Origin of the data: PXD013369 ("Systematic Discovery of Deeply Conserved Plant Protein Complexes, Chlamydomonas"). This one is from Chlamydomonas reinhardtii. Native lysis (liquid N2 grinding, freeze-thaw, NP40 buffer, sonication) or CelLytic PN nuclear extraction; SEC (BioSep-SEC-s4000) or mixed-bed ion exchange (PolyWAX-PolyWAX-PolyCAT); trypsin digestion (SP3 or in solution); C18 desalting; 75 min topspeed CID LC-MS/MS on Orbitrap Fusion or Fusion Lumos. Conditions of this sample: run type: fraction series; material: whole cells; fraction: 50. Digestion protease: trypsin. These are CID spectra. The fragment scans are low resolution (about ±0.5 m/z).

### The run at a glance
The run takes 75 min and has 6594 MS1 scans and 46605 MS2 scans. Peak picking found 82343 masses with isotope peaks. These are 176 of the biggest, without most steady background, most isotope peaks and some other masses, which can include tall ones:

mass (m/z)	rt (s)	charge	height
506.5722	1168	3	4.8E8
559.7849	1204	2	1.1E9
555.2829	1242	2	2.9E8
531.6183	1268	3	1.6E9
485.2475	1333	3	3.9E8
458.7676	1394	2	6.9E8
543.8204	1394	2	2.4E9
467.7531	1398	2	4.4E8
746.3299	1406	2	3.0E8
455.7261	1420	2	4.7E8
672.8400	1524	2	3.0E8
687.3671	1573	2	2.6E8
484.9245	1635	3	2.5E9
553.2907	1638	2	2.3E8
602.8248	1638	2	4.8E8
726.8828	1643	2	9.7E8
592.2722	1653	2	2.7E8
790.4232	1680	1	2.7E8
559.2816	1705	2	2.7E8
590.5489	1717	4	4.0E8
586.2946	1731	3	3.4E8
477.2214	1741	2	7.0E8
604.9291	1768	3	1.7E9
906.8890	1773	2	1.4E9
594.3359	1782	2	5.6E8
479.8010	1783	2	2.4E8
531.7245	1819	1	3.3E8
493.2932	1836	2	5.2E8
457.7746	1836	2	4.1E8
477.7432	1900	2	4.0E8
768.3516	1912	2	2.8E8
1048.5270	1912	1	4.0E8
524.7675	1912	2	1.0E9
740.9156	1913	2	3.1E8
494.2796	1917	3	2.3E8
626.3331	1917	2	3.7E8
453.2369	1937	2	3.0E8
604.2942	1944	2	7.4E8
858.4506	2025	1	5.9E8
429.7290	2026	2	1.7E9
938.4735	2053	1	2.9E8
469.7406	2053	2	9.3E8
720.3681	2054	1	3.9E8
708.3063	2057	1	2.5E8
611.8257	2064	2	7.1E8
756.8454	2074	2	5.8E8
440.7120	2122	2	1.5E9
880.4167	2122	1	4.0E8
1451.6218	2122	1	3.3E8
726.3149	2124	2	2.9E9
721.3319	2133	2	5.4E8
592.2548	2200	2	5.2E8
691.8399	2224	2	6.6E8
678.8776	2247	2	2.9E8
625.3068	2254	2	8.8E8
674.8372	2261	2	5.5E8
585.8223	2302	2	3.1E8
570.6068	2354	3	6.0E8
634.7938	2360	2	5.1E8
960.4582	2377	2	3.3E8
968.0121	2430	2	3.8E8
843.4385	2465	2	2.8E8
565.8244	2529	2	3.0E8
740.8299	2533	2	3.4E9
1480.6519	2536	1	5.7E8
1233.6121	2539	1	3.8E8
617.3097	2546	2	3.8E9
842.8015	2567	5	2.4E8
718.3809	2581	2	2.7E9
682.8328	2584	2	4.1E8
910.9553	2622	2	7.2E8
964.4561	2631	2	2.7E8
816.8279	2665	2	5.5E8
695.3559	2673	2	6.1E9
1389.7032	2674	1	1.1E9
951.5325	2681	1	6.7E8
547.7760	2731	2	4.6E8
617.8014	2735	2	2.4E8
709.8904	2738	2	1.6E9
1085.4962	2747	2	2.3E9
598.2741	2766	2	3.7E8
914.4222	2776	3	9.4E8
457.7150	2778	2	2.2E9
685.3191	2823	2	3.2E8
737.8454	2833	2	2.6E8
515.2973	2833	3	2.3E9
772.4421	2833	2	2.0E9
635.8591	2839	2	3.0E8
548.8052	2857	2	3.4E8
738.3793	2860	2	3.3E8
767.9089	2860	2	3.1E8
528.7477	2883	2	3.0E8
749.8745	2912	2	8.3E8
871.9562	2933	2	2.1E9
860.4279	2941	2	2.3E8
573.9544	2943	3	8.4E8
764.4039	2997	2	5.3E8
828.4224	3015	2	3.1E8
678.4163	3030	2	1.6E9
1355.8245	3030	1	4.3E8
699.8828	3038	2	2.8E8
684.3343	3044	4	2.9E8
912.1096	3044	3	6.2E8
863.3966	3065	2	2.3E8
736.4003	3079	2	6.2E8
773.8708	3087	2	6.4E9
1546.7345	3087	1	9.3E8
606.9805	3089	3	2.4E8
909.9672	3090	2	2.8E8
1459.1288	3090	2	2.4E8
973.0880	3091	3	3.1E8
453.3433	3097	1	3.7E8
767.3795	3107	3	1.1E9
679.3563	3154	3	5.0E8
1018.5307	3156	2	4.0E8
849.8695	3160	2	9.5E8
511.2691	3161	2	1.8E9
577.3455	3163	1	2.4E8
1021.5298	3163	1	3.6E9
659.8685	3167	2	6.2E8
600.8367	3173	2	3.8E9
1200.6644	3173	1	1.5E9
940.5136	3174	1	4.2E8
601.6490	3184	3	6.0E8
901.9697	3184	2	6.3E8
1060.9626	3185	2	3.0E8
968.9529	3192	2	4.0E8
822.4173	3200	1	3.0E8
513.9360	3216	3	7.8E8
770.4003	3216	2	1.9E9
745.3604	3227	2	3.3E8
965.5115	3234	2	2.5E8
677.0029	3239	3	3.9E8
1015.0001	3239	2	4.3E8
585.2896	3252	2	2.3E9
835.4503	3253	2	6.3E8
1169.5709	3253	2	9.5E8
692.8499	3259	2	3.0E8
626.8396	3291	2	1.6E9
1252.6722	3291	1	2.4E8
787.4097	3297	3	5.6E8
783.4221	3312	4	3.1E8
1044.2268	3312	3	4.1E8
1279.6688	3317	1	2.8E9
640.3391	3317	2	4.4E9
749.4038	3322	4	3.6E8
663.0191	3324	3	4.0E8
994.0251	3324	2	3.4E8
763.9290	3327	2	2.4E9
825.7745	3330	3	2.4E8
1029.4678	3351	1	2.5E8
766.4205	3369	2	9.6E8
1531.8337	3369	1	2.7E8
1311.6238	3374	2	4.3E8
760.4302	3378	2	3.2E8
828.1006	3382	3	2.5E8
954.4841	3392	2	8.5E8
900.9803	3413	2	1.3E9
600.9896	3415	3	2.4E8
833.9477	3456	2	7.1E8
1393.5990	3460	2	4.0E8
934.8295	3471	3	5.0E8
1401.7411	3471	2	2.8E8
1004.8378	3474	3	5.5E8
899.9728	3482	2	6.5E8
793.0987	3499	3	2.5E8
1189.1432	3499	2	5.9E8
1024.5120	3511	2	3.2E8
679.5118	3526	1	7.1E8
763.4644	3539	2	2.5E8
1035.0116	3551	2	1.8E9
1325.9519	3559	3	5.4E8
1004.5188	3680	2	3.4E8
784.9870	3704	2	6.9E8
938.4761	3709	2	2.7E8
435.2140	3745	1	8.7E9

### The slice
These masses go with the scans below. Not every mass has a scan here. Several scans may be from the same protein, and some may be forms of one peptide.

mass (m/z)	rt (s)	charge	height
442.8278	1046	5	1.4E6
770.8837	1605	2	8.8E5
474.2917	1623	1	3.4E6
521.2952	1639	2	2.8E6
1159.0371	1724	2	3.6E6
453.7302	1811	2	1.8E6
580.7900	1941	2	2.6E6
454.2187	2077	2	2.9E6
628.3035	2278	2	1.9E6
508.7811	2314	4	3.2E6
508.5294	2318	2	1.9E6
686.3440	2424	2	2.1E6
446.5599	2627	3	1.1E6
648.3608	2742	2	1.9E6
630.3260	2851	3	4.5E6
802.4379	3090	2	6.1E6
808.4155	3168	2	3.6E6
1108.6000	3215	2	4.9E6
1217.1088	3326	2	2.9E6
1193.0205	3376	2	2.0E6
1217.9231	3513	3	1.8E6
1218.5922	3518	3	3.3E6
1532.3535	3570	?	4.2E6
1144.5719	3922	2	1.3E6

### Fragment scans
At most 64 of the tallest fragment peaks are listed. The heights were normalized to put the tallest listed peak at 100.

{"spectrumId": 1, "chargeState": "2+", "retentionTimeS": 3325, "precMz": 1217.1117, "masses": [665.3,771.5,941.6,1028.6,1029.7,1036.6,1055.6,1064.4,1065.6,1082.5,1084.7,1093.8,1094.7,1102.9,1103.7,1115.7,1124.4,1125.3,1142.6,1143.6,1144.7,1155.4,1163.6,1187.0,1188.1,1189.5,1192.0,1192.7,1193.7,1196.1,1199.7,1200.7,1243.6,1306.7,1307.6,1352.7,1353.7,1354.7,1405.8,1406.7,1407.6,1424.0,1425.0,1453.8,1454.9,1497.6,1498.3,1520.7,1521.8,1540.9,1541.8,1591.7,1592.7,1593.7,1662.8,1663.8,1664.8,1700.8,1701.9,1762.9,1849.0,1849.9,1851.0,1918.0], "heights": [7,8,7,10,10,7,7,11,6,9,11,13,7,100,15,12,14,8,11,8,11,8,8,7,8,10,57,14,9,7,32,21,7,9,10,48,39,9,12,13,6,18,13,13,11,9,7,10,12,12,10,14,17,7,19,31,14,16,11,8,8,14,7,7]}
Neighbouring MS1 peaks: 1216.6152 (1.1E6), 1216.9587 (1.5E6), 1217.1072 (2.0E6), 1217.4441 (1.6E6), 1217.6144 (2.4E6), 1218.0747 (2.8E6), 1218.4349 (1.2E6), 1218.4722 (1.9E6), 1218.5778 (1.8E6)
Proposed peptide: KQTNLSVAADVDTAEEMLALADK
Confidence: fairly confident, 90%
Not ruled out: none close
Protein: Uridine 5'-monophosphate synthase (CHLRE_01g048950v5, A0A2K3E7W9)
Fragment ions: y11 1192.0; y16 1662.8; y15 1591.7; y13 1405.8; b10 1028.6; y14 1520.7; y12 1306.7; y18 1849.0; b7 771.5

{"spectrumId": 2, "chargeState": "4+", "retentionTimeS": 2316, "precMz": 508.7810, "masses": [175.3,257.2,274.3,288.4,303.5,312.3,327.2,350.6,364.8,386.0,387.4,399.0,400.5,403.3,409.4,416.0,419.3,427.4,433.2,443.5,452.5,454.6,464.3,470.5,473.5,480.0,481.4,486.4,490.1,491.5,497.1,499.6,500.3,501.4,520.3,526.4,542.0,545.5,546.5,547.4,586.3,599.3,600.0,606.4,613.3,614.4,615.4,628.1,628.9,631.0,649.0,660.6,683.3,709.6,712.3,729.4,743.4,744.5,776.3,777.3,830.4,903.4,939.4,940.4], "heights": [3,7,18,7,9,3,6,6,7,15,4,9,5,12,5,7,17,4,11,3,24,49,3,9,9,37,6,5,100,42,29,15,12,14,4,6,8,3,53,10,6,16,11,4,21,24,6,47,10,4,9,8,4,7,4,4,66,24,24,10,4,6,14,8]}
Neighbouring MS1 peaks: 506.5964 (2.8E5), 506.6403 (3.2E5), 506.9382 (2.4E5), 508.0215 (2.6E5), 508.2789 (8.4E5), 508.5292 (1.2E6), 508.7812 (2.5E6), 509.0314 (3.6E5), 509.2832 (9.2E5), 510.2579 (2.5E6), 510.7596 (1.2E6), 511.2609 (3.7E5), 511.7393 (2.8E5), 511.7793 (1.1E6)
Proposed peptide: DRVELYYLAHAGRPLTR picked at isotope +2
Confidence: confident, 99%
Not ruled out: none close
Protein: Cns1/TTC4 wheel domain-containing protein (CHLRE_08g375650v5, A0A2K3DHN8)
Fragment ions: y9++ 490.1; y10++ 546.5; y8++ 454.6; y11++ 628.1; b6 776.3; b5 613.3; y7++ 386.0; b7 939.4; b4 500.3; b6 isotope 777.3; y8+++ 303.5; y12+++ 473.5; b7++ 470.5; b7 isotope 940.4; y12++ 709.6; y4 486.4; y14++ 830.4; b10++ 631.0

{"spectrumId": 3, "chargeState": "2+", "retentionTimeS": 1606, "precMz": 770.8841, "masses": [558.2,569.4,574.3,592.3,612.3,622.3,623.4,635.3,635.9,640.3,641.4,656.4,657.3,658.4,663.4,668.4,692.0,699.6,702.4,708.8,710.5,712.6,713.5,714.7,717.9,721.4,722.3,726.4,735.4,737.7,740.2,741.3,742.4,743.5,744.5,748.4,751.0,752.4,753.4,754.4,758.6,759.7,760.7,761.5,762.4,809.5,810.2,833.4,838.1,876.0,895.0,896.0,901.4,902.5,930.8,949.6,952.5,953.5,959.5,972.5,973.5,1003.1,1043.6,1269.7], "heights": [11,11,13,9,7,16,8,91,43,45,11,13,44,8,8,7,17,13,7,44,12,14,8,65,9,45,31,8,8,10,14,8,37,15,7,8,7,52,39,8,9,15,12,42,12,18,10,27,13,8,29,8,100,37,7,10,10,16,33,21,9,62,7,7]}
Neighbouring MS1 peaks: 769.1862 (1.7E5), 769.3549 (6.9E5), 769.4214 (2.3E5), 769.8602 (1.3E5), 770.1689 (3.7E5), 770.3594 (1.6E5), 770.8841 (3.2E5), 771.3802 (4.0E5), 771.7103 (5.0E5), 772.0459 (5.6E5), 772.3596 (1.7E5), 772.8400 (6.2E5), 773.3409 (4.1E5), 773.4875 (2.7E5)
Proposed peptide: SALPEAAPPAASSSER
Confidence: fairly confident, 90%
Not ruled out: none close
Protein: Uncharacterized protein (CHLRE_14g630200v5, A0A2K3CYM6)
Fragment ions: y9 901.4; y13++ 635.3; b7 640.3; parent-H2O++ 761.5; y9 isotope 902.5; y10 972.5; y14++ 692.0; b7-H2O 622.3; b6 569.4; b7 isotope 641.4; y10 isotope 973.5; b7-H2O isotope 623.4; a7 612.3; y11 1043.6; y13 1269.7

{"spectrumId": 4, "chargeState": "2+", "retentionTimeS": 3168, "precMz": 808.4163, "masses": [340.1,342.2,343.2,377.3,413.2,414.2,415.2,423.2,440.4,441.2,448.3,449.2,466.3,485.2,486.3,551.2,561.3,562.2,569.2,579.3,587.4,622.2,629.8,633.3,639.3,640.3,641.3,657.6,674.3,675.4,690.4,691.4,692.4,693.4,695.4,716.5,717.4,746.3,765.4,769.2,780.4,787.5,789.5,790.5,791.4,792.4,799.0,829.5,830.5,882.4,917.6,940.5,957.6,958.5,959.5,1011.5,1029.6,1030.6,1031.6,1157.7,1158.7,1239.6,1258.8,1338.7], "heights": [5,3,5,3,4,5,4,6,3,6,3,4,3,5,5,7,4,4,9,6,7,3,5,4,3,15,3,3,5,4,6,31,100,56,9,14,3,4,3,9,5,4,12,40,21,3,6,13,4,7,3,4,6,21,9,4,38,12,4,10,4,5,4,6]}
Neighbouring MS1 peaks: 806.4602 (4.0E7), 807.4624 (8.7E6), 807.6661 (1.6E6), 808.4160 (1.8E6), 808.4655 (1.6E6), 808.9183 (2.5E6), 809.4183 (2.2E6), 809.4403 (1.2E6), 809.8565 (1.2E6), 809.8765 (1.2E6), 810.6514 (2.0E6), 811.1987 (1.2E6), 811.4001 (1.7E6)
Proposed peptide: EPMTQAEIEDLVLK
Confidence: confident, 99%
Not ruled out: none close
Protein: Uridine 5'-monophosphate synthase (CHLRE_01g048950v5, A0A2K3E7W9)
Fragment ions: y9 1029.6; y8 958.5; b6-H2O 640.3; y6 716.5; y7 829.5; y9 isotope 1030.6; y10 1157.7; y12++ 695.4; y8 isotope 959.5; b5-H2O 569.2; b7-H2O 769.2; y5 587.4; b8-H2O 882.4; b4-H2O 441.2; b12-H2O 1338.7; y10++ 579.3; b11-H2O 1239.6; b3-H2O 340.1; b9-H2O 1011.5; y8-H2O 940.5; y7 isotope 830.5; y11 1258.8; y10 isotope 1158.7; b7 787.5; y6 isotope 717.4; y3-NH3 342.2

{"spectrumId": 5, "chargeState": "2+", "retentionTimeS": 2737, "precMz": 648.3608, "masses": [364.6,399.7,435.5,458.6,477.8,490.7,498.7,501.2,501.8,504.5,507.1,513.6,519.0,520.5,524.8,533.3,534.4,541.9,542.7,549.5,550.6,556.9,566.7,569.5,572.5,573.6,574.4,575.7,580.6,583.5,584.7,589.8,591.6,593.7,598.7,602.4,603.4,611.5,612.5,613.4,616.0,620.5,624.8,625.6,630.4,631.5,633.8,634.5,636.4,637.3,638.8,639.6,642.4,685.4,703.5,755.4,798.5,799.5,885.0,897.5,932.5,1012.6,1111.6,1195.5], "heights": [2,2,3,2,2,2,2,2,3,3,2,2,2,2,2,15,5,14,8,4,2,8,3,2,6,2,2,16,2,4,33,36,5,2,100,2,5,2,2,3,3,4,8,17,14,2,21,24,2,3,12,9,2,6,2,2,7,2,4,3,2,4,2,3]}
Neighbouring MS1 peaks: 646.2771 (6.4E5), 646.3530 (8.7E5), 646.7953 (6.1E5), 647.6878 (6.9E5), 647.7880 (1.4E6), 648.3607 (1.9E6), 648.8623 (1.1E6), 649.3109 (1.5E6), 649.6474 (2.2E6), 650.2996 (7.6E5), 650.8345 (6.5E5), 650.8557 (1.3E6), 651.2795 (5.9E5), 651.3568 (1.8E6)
Proposed peptide: ALVDVLLAHGC[Carbamidomethyl]K
Confidence: fairly confident, 90%
Not ruled out: none close
Protein: Cns1/TTC4 wheel domain-containing protein (CHLRE_08g375650v5, A0A2K3DHN8)
Fragment ions: b11++ 575.7; y7 798.5; y5 572.5; y6 685.4; a6 583.5; y9 1012.6; y8 897.5; y4 501.2; b6 611.5; b9 932.5; y7 isotope 799.5; y5 isotope 573.6

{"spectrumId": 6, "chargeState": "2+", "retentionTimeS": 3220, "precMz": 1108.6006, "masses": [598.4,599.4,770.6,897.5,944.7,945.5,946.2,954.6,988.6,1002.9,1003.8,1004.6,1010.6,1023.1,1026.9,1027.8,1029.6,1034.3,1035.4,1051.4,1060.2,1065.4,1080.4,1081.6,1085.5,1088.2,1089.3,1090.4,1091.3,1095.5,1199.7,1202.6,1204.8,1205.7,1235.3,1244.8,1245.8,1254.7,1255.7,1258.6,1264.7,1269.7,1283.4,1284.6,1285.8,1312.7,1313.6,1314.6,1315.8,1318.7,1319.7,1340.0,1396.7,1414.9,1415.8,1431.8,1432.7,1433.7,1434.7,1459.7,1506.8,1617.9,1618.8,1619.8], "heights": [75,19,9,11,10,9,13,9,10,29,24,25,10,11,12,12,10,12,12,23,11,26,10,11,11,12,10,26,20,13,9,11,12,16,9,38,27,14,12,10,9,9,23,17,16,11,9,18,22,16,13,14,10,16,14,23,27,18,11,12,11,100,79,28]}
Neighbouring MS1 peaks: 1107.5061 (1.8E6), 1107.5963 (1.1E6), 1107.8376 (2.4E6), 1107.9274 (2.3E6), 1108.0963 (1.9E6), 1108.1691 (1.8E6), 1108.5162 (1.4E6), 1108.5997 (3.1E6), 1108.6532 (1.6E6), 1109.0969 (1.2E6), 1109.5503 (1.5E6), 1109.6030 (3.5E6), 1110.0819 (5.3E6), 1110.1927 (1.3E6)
Proposed peptide: AGLLC[Carbamidomethyl]GNDGLPHLIADPGLALK picked at isotope +1
Confidence: fairly confident, 90%
Not ruled out: none close
Protein: Photosystem I reaction center subunit III, chloroplastic (PSAF, P12356)
Fragment ions: b16 1617.9; b16 isotope 1618.8; y6 598.4; y12 1244.8; y12 isotope 1245.8; b14 1431.8; y6 isotope 599.4; b12 1205.7; y14 1414.9; b13 1318.7; y14 isotope 1415.8; b13 isotope 1319.7; y9 897.5; y10 1010.6

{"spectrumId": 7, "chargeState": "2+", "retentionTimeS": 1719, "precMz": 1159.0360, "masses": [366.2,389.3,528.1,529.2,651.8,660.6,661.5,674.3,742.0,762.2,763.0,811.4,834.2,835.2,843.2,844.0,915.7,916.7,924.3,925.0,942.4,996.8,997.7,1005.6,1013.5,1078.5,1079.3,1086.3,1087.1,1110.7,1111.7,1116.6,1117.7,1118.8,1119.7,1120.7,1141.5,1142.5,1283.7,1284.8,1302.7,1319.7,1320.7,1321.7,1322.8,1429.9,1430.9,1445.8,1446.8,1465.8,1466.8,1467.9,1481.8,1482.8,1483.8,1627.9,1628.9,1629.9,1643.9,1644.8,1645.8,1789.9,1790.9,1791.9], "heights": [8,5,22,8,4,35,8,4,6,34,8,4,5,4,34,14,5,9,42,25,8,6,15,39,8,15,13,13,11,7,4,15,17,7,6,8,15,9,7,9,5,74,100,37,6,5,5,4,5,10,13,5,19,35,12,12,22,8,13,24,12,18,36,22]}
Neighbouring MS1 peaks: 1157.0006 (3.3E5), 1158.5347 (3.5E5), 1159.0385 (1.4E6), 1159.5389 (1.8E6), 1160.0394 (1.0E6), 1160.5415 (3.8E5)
Proposed peptide: unidentified

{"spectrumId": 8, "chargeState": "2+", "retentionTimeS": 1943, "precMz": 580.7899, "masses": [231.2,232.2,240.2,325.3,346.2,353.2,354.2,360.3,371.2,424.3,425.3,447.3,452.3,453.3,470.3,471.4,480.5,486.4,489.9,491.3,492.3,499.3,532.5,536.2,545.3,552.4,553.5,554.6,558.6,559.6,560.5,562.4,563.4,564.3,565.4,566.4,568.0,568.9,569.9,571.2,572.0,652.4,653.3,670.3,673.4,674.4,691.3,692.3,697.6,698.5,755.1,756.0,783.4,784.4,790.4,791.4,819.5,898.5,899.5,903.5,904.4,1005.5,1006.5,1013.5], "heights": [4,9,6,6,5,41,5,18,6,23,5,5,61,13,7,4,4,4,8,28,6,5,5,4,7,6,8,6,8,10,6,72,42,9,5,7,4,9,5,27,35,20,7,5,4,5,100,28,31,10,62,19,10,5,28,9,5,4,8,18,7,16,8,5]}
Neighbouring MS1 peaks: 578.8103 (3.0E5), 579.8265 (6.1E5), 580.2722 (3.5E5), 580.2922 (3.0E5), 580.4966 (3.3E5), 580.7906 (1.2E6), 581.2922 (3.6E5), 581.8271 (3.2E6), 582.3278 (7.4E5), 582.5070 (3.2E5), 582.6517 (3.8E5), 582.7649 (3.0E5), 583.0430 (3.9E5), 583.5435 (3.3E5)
Proposed peptide: EQLVEAMQGR
Confidence: confident, 99%
Not ruled out: none close
Protein: Cns1/TTC4 wheel domain-containing protein (CHLRE_08g375650v5, A0A2K3DHN8)
Fragment ions: y6 691.3; y5 562.4; y8++ or b4-H2O 452.3; b3-H2O 353.2; parent-H2O++ 572.0; y6 isotope 692.3; y7 790.4; y4 491.3; b6-H2O 652.4; y3 360.3; y8 903.5; b7-H2O 783.4; y7 isotope 791.4; y2 232.2; b4 470.3; y8 isotope 904.4; y5-NH3 545.3; b3 371.2; y4 isotope 492.3; b2-H2O 240.2; y9-H2O 1013.5; b6 670.3; y6-NH3 674.4; y6++ 346.2; y6-H2O 673.4

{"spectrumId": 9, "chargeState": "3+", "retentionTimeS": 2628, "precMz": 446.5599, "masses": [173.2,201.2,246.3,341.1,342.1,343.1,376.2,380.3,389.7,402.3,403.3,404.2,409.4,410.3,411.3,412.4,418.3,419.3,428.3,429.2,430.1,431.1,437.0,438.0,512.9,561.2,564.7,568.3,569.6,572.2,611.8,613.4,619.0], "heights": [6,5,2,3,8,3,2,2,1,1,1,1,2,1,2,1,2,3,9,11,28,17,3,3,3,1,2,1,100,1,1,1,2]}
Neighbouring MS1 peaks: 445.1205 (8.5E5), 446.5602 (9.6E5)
Proposed peptide: TVLEHWYFSR
Confidence: leaning, 70%
Not ruled out: other (doubtful, 30%)
Protein: RING-type E3 ubiquitin transferase (CHLRE_02g109000v5, A0A2K3E2T9), if the peptide is right
Fragment ions: y8++ 569.6; a2 173.2; b2 201.2; y7++ 512.9; y9++ 619.0; y3 409.4

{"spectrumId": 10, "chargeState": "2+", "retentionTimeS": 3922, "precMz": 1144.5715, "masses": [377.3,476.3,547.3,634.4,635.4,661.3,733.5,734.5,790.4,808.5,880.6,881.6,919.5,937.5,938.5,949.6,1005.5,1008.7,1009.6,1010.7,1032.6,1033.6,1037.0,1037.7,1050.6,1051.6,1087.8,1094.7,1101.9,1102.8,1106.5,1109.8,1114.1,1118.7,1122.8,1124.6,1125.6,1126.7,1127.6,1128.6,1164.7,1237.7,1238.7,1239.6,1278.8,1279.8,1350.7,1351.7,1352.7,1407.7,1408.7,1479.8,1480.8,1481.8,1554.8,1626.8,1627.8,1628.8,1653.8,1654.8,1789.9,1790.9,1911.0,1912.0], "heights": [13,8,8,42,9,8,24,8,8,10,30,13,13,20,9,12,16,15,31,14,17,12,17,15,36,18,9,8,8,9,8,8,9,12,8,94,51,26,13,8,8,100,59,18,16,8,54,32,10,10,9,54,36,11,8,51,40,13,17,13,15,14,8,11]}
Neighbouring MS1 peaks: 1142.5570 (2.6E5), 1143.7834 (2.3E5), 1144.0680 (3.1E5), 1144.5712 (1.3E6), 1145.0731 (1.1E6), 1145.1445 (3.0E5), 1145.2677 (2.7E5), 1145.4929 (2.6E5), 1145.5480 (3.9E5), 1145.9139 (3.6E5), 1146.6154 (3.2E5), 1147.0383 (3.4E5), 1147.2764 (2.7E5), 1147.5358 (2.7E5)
Proposed peptide: ITGPEYFEIIDEFVSAVMAR picked at isotope +1
Confidence: confident, 99%
Not ruled out: none close
Protein: Malic enzyme (CHLRE_06g268750v5, A0A2K3DN65)
Fragment ions: y11 1237.7; y10 1124.6; y11 isotope 1238.7; y12 1350.7; y13 1479.8; y10 isotope 1125.6; y14 1626.8; y6 634.4; y14 isotope 1627.8; b9 1050.6; y13 isotope 1480.8; y12 isotope 1351.7; y9 1009.6; y8 880.6; y7 733.5; b8 937.5; b9 isotope 1051.6; y18++ 1037.0; b14 1653.8; b9-H2O 1032.6; b11 1278.8; y15 1789.9; y17++ 1008.7; y9 isotope 1010.7; y15 isotope 1790.9; b14 isotope 1654.8; y8 isotope 881.6; b8-H2O 919.5; y3 377.3; b9-H2O isotope 1033.6; b17 isotope 1912.0; b7 808.5; b12 1407.7; y19++ 1087.8; y6 isotope 635.4; b8 isotope 938.5; b12 isotope 1408.7; y5 547.3; y7 isotope 734.5; b17 1911.0; b13 1554.8; y4 476.3; b7-H2O 790.4; b11 isotope 1279.8; b6 661.3

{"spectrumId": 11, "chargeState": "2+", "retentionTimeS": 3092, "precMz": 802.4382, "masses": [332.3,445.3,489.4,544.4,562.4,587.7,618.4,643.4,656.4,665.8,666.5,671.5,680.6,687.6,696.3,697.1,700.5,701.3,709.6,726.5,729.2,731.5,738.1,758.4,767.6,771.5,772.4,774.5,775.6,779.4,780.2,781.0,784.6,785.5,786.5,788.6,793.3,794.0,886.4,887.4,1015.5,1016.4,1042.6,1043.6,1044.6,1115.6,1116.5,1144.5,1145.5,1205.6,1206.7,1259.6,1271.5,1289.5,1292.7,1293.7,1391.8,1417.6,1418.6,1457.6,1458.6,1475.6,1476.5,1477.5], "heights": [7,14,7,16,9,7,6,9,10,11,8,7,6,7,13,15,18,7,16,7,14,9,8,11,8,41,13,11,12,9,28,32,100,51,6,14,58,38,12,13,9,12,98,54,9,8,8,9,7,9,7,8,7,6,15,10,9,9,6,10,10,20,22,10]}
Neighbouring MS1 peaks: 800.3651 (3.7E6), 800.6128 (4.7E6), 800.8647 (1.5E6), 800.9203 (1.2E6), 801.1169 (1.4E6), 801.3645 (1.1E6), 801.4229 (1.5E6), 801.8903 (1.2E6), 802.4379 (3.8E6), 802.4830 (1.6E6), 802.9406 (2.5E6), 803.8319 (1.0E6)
Proposed peptide: VIVSYPDVLEQVSR
Confidence: fairly confident, 95%
Not ruled out: none close
Protein: Uridine 5'-monophosphate synthase (CHLRE_01g048950v5, A0A2K3E7W9)
Fragment ions: y9 1042.6; parent-H2O++ 793.3; y9 isotope 1043.6; b5-H2O 544.4; y11 1292.7; y12++ 696.3; b7 774.5; y11 isotope 1293.7; y10 1205.6; y6 731.5; y12 1391.8; b5 562.4; b10 1115.6; y10 isotope 1206.7; y4 489.4; y12-H2O++ 687.6; y5 618.4

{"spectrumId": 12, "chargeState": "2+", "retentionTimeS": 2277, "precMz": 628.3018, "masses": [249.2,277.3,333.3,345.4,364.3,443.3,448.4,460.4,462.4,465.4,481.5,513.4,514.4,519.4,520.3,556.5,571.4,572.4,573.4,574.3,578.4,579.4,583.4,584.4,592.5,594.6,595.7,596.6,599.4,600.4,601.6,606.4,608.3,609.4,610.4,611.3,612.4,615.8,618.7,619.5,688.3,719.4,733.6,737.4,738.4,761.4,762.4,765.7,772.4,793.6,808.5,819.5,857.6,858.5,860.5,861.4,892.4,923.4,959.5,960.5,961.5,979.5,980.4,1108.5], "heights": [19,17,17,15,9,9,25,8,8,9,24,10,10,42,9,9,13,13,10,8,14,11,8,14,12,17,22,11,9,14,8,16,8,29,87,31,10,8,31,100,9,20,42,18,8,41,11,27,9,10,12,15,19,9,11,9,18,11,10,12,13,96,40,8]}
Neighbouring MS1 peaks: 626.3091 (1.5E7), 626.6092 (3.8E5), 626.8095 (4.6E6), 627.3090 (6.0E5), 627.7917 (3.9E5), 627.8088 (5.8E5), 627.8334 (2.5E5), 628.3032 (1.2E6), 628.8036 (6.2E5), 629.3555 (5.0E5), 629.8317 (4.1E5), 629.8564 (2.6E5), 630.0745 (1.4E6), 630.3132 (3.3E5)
Proposed peptide: LYSMEIADGTR
Confidence: confident, 99%
Not ruled out: none close
Protein: RING-type E3 ubiquitin transferase (CHLRE_02g109000v5, A0A2K3E2T9)
Fragment ions: parent-H2O++ 619.5; y9 979.5; y5 519.4; y7 761.4; y4 448.4; b6-H2O 719.4; a2 249.2; y8 892.4; b6 737.4; y3 333.3; b2 277.3; b5-H2O 606.4; y9-H2O 961.5; b7 808.5; b8 923.4; y7 isotope 762.4; b3 364.3; y5 isotope 520.3; b6 isotope 738.4; b8++ 462.4

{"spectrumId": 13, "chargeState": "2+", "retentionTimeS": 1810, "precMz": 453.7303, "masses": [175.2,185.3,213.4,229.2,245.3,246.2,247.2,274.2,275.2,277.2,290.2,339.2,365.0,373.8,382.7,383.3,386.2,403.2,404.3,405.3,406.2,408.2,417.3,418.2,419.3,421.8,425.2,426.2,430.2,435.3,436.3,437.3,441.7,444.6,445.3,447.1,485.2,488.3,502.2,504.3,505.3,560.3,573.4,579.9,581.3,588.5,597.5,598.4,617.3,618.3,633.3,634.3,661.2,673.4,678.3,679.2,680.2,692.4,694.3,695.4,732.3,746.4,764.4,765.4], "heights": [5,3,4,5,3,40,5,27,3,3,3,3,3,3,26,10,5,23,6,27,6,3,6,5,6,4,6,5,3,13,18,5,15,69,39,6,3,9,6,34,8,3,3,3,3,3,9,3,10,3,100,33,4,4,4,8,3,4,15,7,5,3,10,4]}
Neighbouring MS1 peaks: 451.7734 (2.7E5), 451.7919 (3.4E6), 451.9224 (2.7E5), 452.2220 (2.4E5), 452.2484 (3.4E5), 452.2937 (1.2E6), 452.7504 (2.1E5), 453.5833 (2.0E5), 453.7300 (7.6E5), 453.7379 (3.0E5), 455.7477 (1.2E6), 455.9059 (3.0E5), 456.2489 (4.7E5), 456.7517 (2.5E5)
Proposed peptide: C[Carbamidomethyl]LEVMVR
Confidence: confident, 99%
Not ruled out: none close
Protein: Uridine 5'-monophosphate synthase (CHLRE_01g048950v5, A0A2K3E7W9)
Fragment ions: y5 633.3; parent-H2O++ 444.6; a2 246.2; y4 504.3; y5 isotope 634.3; b2 or y2 274.2; y3 405.3; b3 403.2; y4 isotope 505.3; b4 502.2; y3 isotope 406.2; b3 isotope 404.3; b6 732.3; y1 175.2; y6 746.4

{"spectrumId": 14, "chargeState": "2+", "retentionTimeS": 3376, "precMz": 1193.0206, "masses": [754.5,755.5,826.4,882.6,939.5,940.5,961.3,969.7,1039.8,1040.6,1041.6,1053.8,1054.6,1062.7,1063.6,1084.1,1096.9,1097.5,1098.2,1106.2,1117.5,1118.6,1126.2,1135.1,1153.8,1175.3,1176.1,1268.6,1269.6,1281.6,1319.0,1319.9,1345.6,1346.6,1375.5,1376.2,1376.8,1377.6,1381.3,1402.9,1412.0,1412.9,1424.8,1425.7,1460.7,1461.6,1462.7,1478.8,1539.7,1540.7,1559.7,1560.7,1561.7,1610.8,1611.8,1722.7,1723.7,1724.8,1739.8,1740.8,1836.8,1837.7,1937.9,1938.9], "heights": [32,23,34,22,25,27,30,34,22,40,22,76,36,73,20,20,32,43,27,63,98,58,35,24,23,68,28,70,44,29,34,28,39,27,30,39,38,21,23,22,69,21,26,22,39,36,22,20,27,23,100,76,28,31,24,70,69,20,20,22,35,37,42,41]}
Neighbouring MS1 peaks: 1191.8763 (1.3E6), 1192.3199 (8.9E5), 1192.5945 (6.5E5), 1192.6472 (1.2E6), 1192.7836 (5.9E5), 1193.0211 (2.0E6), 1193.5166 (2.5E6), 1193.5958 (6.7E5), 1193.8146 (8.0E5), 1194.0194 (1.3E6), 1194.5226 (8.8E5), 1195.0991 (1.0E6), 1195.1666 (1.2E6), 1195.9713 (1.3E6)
Proposed peptide: GC[Carbamidomethyl]ELWEADRPMDVYNTWSGV
Confidence: confident, 99%
Not ruled out: none close
Protein: RING-type E3 ubiquitin transferase (CHLRE_02g109000v5, A0A2K3E2T9)
Fragment ions: b13 1559.7; b9 1117.5; b13 isotope 1560.7; b17++ 1062.7; y11 1268.6; b14 1722.7; b14 isotope 1723.7; b18++ 1106.2; b9 isotope 1118.6; y11 isotope 1269.6; b16 1937.9; b16 isotope 1938.9; y9 1040.6; b11 1345.6; b12 1460.7; b15 isotope 1837.7; b12 isotope 1461.6; b15 1836.8; b16++ 969.7; y7 826.4; y14 1610.8; y13 1539.7; b11 isotope 1346.6; y12 1424.8; y14 isotope 1611.8; y13 isotope 1540.7; y12 isotope 1425.7; y9 isotope 1041.6; y15 isotope 1740.8; y15 1739.8

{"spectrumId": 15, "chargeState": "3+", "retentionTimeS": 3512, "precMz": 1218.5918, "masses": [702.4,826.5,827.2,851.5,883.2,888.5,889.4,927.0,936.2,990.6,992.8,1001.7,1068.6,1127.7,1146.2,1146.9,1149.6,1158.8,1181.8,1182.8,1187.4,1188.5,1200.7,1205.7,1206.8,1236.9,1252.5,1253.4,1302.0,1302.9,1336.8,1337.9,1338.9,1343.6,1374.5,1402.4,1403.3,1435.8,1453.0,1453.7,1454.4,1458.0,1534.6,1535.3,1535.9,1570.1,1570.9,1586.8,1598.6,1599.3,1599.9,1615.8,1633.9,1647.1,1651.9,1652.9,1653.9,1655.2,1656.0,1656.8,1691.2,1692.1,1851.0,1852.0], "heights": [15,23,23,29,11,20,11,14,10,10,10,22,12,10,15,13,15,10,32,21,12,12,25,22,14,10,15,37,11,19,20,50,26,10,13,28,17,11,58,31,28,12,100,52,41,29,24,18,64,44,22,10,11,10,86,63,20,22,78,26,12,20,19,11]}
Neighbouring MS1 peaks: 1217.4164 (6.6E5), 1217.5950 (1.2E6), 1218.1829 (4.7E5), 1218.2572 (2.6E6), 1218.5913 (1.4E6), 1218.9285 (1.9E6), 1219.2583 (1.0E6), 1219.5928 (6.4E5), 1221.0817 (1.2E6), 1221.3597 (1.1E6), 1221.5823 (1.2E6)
Proposed peptide: GTLANGAYTEAVAAAAEQHQDFVMGFISVNPASWK picked at isotope +2
Confidence: leaning, 80%
Not ruled out: GTLAN[Deamidated]GAYTEAVAAAAEQHQDFVMGFISVNPASWK picked at isotope +1 (doubtful, 15%)
A deamidated peptide is hard to tell from a heavier isotope of the unmodified one.
Protein: Uridine 5'-monophosphate synthase (CHLRE_01g048950v5, A0A2K3E7W9)
Fragment ions for the leading candidate: y28++ 1534.6; y30++ 1598.6; y27++ 1453.0; y25++ 1337.9; y21++ 1181.8; y29++ 1570.1; y26++ 1402.4; y11 1205.7; y9 1001.7; y31++ 1655.2; y12 1336.8; y8 888.5; y23++ or b25++ 1252.5; y20++ 1146.2; b23-H2O++ 1149.6; y6 702.4; y11 isotope 1206.8; y32++ 1691.2; y8 isotope 889.4; y13 1435.8; y24++ 1302.0; b15-H2O 1343.6; y32+++ 1127.7; b23++ 1158.8

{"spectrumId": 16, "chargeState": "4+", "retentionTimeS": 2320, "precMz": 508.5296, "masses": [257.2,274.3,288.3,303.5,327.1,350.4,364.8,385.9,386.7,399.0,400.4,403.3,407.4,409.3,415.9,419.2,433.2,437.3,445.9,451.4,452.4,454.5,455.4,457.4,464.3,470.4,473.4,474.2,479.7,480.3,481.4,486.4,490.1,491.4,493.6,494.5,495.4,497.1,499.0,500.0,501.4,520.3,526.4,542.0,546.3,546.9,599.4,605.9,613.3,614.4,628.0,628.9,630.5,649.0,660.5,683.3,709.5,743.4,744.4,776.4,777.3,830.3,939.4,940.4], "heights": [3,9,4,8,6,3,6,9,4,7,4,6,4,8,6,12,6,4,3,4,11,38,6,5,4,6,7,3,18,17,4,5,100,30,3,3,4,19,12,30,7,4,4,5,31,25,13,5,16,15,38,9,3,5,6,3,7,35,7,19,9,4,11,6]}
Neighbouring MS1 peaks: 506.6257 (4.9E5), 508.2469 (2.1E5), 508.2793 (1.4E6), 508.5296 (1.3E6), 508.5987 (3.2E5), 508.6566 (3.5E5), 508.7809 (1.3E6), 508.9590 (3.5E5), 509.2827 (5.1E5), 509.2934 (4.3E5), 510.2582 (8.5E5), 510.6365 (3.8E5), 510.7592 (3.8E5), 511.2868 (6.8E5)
Proposed peptide: DRVELYYLAHAGRPLTR picked at isotope +1
Confidence: confident, 99%
Not ruled out: none close
Protein: Cns1/TTC4 wheel domain-containing protein (CHLRE_08g375650v5, A0A2K3DHN8)
Fragment ions: y9++ 490.1; y11++ 628.0; y8++ 454.5; y10++ 546.3; b4 500.0; b6 776.4; b5 613.3; y11+++ 419.2; b7 939.4; b6 isotope 777.3; y7++ 385.9; y12++ 709.5; b7 isotope 940.4; y4 486.4

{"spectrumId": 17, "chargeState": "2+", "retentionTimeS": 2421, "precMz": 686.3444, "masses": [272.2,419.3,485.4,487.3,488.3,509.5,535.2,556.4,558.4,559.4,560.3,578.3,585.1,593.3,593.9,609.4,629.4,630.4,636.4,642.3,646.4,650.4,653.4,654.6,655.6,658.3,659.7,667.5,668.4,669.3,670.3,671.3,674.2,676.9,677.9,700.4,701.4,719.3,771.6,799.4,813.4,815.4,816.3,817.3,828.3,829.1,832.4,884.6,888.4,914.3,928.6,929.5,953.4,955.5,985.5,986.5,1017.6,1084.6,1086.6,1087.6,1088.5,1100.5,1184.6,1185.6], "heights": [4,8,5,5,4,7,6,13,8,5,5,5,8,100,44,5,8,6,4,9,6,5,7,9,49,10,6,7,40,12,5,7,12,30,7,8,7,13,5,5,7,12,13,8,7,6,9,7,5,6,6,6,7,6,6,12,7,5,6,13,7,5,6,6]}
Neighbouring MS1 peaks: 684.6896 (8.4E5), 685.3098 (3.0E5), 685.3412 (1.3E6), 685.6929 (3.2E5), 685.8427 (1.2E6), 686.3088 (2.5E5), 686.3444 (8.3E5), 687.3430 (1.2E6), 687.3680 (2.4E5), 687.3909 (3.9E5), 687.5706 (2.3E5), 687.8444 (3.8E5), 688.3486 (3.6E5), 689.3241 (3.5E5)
Proposed peptide: WPTGLDAAAGGPEK picked at isotope +2
Confidence: fairly confident, 90%
Not ruled out: none close
Protein: Cns1/TTC4 wheel domain-containing protein (CHLRE_08g375650v5, A0A2K3DHN8)
Fragment ions: y9 815.4; a6 642.3; y6 558.4; y7 629.4; y8 700.4; y11 985.5; y12 1086.6; y10 928.6; y5 487.3

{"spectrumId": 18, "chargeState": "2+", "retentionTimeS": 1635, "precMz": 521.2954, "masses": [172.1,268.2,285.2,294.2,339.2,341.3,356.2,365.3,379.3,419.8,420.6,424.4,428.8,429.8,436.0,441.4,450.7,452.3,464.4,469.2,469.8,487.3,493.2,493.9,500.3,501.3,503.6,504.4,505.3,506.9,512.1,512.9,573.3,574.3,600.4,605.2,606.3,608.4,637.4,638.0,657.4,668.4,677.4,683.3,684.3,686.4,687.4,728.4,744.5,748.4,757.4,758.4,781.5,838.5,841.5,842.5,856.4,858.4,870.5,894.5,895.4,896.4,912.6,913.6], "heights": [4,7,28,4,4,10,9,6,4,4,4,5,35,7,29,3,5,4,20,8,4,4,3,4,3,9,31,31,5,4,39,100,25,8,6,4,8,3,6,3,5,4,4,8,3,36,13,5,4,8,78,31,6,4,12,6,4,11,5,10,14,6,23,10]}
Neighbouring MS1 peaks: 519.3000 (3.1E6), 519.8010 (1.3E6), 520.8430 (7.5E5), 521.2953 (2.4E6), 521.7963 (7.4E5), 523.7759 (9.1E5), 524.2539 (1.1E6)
Proposed peptide: NGLALHAAFK
Confidence: confident, 99%
Not ruled out: none close
Protein: Uridine 5'-monophosphate synthase (CHLRE_01g048950v5, A0A2K3E7W9)
Fragment ions: y7 757.4; parent-H2O++ 512.1; y6 686.4; y7 isotope 758.4; y8++ 436.0; b3 285.2; y5 573.3; y9++ 464.4; b9 895.4; y6 isotope 687.4; b4 356.2; b8 748.4; b5 469.2; b6 606.3; y5 isotope 574.3; b3-NH3 268.2; y3 365.3; b9 isotope 896.4; y8 870.5; b7 677.4; y2 294.2; y7++ 379.3; b5-NH3 452.3; y6-H2O 668.4; b2 172.1

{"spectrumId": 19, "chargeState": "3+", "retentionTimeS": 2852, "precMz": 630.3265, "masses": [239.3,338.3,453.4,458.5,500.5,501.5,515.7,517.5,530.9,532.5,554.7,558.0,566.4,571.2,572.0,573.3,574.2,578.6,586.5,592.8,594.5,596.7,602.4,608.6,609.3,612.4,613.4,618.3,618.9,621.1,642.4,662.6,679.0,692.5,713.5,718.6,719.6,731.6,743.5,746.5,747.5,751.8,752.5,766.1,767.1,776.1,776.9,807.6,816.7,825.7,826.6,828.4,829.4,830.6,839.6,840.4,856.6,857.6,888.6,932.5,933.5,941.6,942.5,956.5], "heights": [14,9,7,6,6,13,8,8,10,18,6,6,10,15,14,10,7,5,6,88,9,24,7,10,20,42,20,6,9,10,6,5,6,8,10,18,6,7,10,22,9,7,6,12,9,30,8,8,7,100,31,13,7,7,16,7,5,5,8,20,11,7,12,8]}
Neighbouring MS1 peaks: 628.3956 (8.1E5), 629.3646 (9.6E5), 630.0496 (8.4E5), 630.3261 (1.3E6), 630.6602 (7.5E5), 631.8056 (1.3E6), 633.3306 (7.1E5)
Proposed peptide: THVDIFDKWDVSIANK picked at isotope +1
Confidence: confident, 99%
Not ruled out: none close
Protein: Uridine 5'-monophosphate synthase (CHLRE_01g048950v5, A0A2K3E7W9)
Fragment ions: y14++ 825.7; y13++ 776.1; y15+++ 596.7; y7 746.5; y8 932.5; y5 532.5; y12++ 718.6; b2 239.3; b7 828.4; y8 isotope 933.5; b5 566.4; b6 713.5; y9++ 530.9; y7 isotope 747.5; b3 338.3; b7 isotope 829.4; b4 453.4; b11++ 679.0

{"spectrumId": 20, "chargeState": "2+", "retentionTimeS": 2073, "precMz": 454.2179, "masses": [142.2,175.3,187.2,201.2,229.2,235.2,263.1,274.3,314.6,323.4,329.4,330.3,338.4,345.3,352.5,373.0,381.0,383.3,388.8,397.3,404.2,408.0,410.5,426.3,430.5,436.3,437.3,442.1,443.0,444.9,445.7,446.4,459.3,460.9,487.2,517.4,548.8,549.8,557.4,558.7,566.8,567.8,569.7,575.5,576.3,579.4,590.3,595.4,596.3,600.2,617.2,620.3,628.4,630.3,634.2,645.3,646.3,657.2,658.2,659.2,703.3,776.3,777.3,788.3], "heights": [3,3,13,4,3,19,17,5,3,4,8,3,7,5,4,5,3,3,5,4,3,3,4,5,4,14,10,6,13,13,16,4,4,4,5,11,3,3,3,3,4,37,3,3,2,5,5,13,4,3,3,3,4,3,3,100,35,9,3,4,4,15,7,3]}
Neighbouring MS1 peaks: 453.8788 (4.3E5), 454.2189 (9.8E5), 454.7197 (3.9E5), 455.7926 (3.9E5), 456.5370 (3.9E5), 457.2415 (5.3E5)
Proposed peptide: MMWNAVR
Confidence: confident, 99%
Not ruled out: none close
Protein: Uridine 5'-monophosphate synthase (CHLRE_01g048950v5, A0A2K3E7W9)
Fragment ions: y5 645.3; y5 isotope 646.3; a2 235.2; b2 263.1; y6 776.3; y6 isotope 777.3; y2 274.3; y3 345.3; y4 459.3; y5-NH3 628.4; y1 175.3; b5-NH3 617.2; b5 634.2

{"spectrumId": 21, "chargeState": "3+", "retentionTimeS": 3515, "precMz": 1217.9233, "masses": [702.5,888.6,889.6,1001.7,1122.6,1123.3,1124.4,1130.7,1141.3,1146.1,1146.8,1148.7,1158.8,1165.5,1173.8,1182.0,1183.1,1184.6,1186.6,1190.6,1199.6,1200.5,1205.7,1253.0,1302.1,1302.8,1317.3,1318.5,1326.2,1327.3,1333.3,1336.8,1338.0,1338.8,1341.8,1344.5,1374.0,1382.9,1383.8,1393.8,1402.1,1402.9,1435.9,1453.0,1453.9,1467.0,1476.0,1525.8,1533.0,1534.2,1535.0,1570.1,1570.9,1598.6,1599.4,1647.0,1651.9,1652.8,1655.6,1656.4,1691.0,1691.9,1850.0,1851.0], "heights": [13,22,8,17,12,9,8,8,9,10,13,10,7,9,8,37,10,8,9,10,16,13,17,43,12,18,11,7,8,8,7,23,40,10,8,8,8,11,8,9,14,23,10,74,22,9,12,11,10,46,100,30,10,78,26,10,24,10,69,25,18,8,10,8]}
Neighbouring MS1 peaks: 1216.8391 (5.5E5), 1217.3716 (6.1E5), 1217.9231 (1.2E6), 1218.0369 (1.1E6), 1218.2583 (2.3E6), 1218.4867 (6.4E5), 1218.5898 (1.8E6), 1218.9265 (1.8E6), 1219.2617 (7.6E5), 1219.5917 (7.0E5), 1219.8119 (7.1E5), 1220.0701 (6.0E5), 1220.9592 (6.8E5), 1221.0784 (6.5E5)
Proposed peptide: GTLANGAYTEAVAAAAEQHQDFVMGFISVNPASWK
Confidence: confident, 99%
Not ruled out: none close
Protein: Uridine 5'-monophosphate synthase (CHLRE_01g048950v5, A0A2K3E7W9)
Fragment ions: y30++ 1598.6; y27++ 1453.0; y31++ 1655.6; y28++ 1534.2; y23++ or b25++ 1253.0; y25++ 1338.0; y21++ 1182.0; y29++ 1570.1; y12 1336.8; y8 888.6; y32++ 1691.0; y9 1001.7; y11 1205.7; y6 702.5; b29++ 1476.0; b27++ 1382.9; b26-H2O++ 1317.3; y10 1148.7; y20++ 1146.1; y13 1435.9; b30++ 1533.0; y33+++ 1165.5; b29-H2O++ 1467.0; b26++ 1326.2; y8 isotope 889.6; b23++ 1158.8

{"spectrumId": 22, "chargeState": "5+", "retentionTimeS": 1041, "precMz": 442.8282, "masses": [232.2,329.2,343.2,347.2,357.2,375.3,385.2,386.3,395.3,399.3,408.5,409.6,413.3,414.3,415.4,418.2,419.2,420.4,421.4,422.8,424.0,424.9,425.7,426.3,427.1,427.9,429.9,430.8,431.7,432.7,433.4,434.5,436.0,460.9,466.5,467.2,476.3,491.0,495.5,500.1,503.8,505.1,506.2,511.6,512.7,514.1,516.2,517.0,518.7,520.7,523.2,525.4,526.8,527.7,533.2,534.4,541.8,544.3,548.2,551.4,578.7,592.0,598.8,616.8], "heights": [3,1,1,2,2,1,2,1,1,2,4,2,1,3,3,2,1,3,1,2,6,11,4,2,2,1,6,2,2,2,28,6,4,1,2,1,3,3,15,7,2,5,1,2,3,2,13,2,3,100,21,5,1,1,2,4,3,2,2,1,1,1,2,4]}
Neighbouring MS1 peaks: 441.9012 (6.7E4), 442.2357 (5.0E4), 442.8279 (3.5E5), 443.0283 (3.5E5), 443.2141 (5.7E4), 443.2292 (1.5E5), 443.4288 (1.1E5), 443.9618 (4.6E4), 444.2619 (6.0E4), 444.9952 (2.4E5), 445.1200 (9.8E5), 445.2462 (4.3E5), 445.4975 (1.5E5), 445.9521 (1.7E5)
Proposed peptide: MTRPQVTAGSHNKPSLSADGR
Confidence: tentative, 55%
Not ruled out: other (tentative, 45%)
Protein: Cns1/TTC4 wheel domain-containing protein (CHLRE_08g375650v5, A0A2K3DHN8), if the peptide is right
Fragment ions: y10++ 523.2; y5 505.1; y2 232.2; y3 347.2; y5 isotope 506.2

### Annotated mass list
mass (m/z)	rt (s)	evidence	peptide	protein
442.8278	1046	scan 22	MTRPQVTAGSHNKPSLSADGR (uncertain)	Cns1/TTC4 wheel domain-containing protein (A0A2K3DHN8), if the peptide is right
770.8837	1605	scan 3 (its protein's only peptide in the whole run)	SALPEAAPPAASSSER	Uncharacterized protein (A0A2K3CYM6) (rests on one peptide)
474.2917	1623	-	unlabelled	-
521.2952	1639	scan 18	NGLALHAAFK	Uridine 5'-monophosphate synthase (A0A2K3E7W9)
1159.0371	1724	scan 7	unlabelled	-
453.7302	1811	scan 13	C[Carbamidomethyl]LEVMVR	Uridine 5'-monophosphate synthase (A0A2K3E7W9)
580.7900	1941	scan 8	EQLVEAMQGR	Cns1/TTC4 wheel domain-containing protein (A0A2K3DHN8)
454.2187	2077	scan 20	MMWNAVR	Uridine 5'-monophosphate synthase (A0A2K3E7W9)
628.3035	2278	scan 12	LYSMEIADGTR	RING-type E3 ubiquitin transferase (A0A2K3E2T9)
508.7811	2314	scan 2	DRVELYYLAHAGRPLTR picked at isotope +2	Cns1/TTC4 wheel domain-containing protein (A0A2K3DHN8)
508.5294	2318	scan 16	DRVELYYLAHAGRPLTR picked at isotope +1	Cns1/TTC4 wheel domain-containing protein (A0A2K3DHN8)
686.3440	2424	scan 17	WPTGLDAAAGGPEK picked at isotope +2	Cns1/TTC4 wheel domain-containing protein (A0A2K3DHN8)
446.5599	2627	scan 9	TVLEHWYFSR (uncertain)	RING-type E3 ubiquitin transferase (A0A2K3E2T9), if the peptide is right
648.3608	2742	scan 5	ALVDVLLAHGC[Carbamidomethyl]K	Cns1/TTC4 wheel domain-containing protein (A0A2K3DHN8)
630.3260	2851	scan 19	THVDIFDKWDVSIANK picked at isotope +1	Uridine 5'-monophosphate synthase (A0A2K3E7W9)
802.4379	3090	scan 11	VIVSYPDVLEQVSR	Uridine 5'-monophosphate synthase (A0A2K3E7W9)
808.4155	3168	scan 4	EPMTQAEIEDLVLK	Uridine 5'-monophosphate synthase (A0A2K3E7W9)
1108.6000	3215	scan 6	AGLLC[Carbamidomethyl]GNDGLPHLIADPGLALK picked at isotope +1	PSAF
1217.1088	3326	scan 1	KQTNLSVAADVDTAEEMLALADK	Uridine 5'-monophosphate synthase (A0A2K3E7W9)
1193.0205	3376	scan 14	GC[Carbamidomethyl]ELWEADRPMDVYNTWSGV	RING-type E3 ubiquitin transferase (A0A2K3E2T9)
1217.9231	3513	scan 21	GTLANGAYTEAVAAAAEQHQDFVMGFISVNPASWK	Uridine 5'-monophosphate synthase (A0A2K3E7W9)
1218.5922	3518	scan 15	GTLANGAYTEAVAAAAEQHQDFVMGFISVNPASWK picked at isotope +2 (uncertain)	Uridine 5'-monophosphate synthase (A0A2K3E7W9)
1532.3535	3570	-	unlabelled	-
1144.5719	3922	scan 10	ITGPEYFEIIDEFVSAVMAR picked at isotope +1	Malic enzyme (A0A2K3DN65)

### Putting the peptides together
- Scans 1, 4, 11, 13, 15, 18, 19, 20 and 21: 8 peptides of Uridine 5'-monophosphate synthase (CHLRE_01g048950v5, A0A2K3E7W9). These scans cover residues 31-44, 72-92, 194-203, 274-303, 313-328 and 406-440 of its 514 residues.
- Scans 2, 5, 8, 16 and 17: 4 peptides of Cns1/TTC4 wheel domain-containing protein (CHLRE_08g375650v5, A0A2K3DHN8). These scans cover residues 210-221 and 296-336 of its 388 residues. Scan 22 may belong here too.
- Scans 12 and 14: 2 peptides of RING-type E3 ubiquitin transferase (CHLRE_02g109000v5, A0A2K3E2T9). These scans cover residues 762-772 and 777-796 of its 796 residues. Scan 9 may belong here too.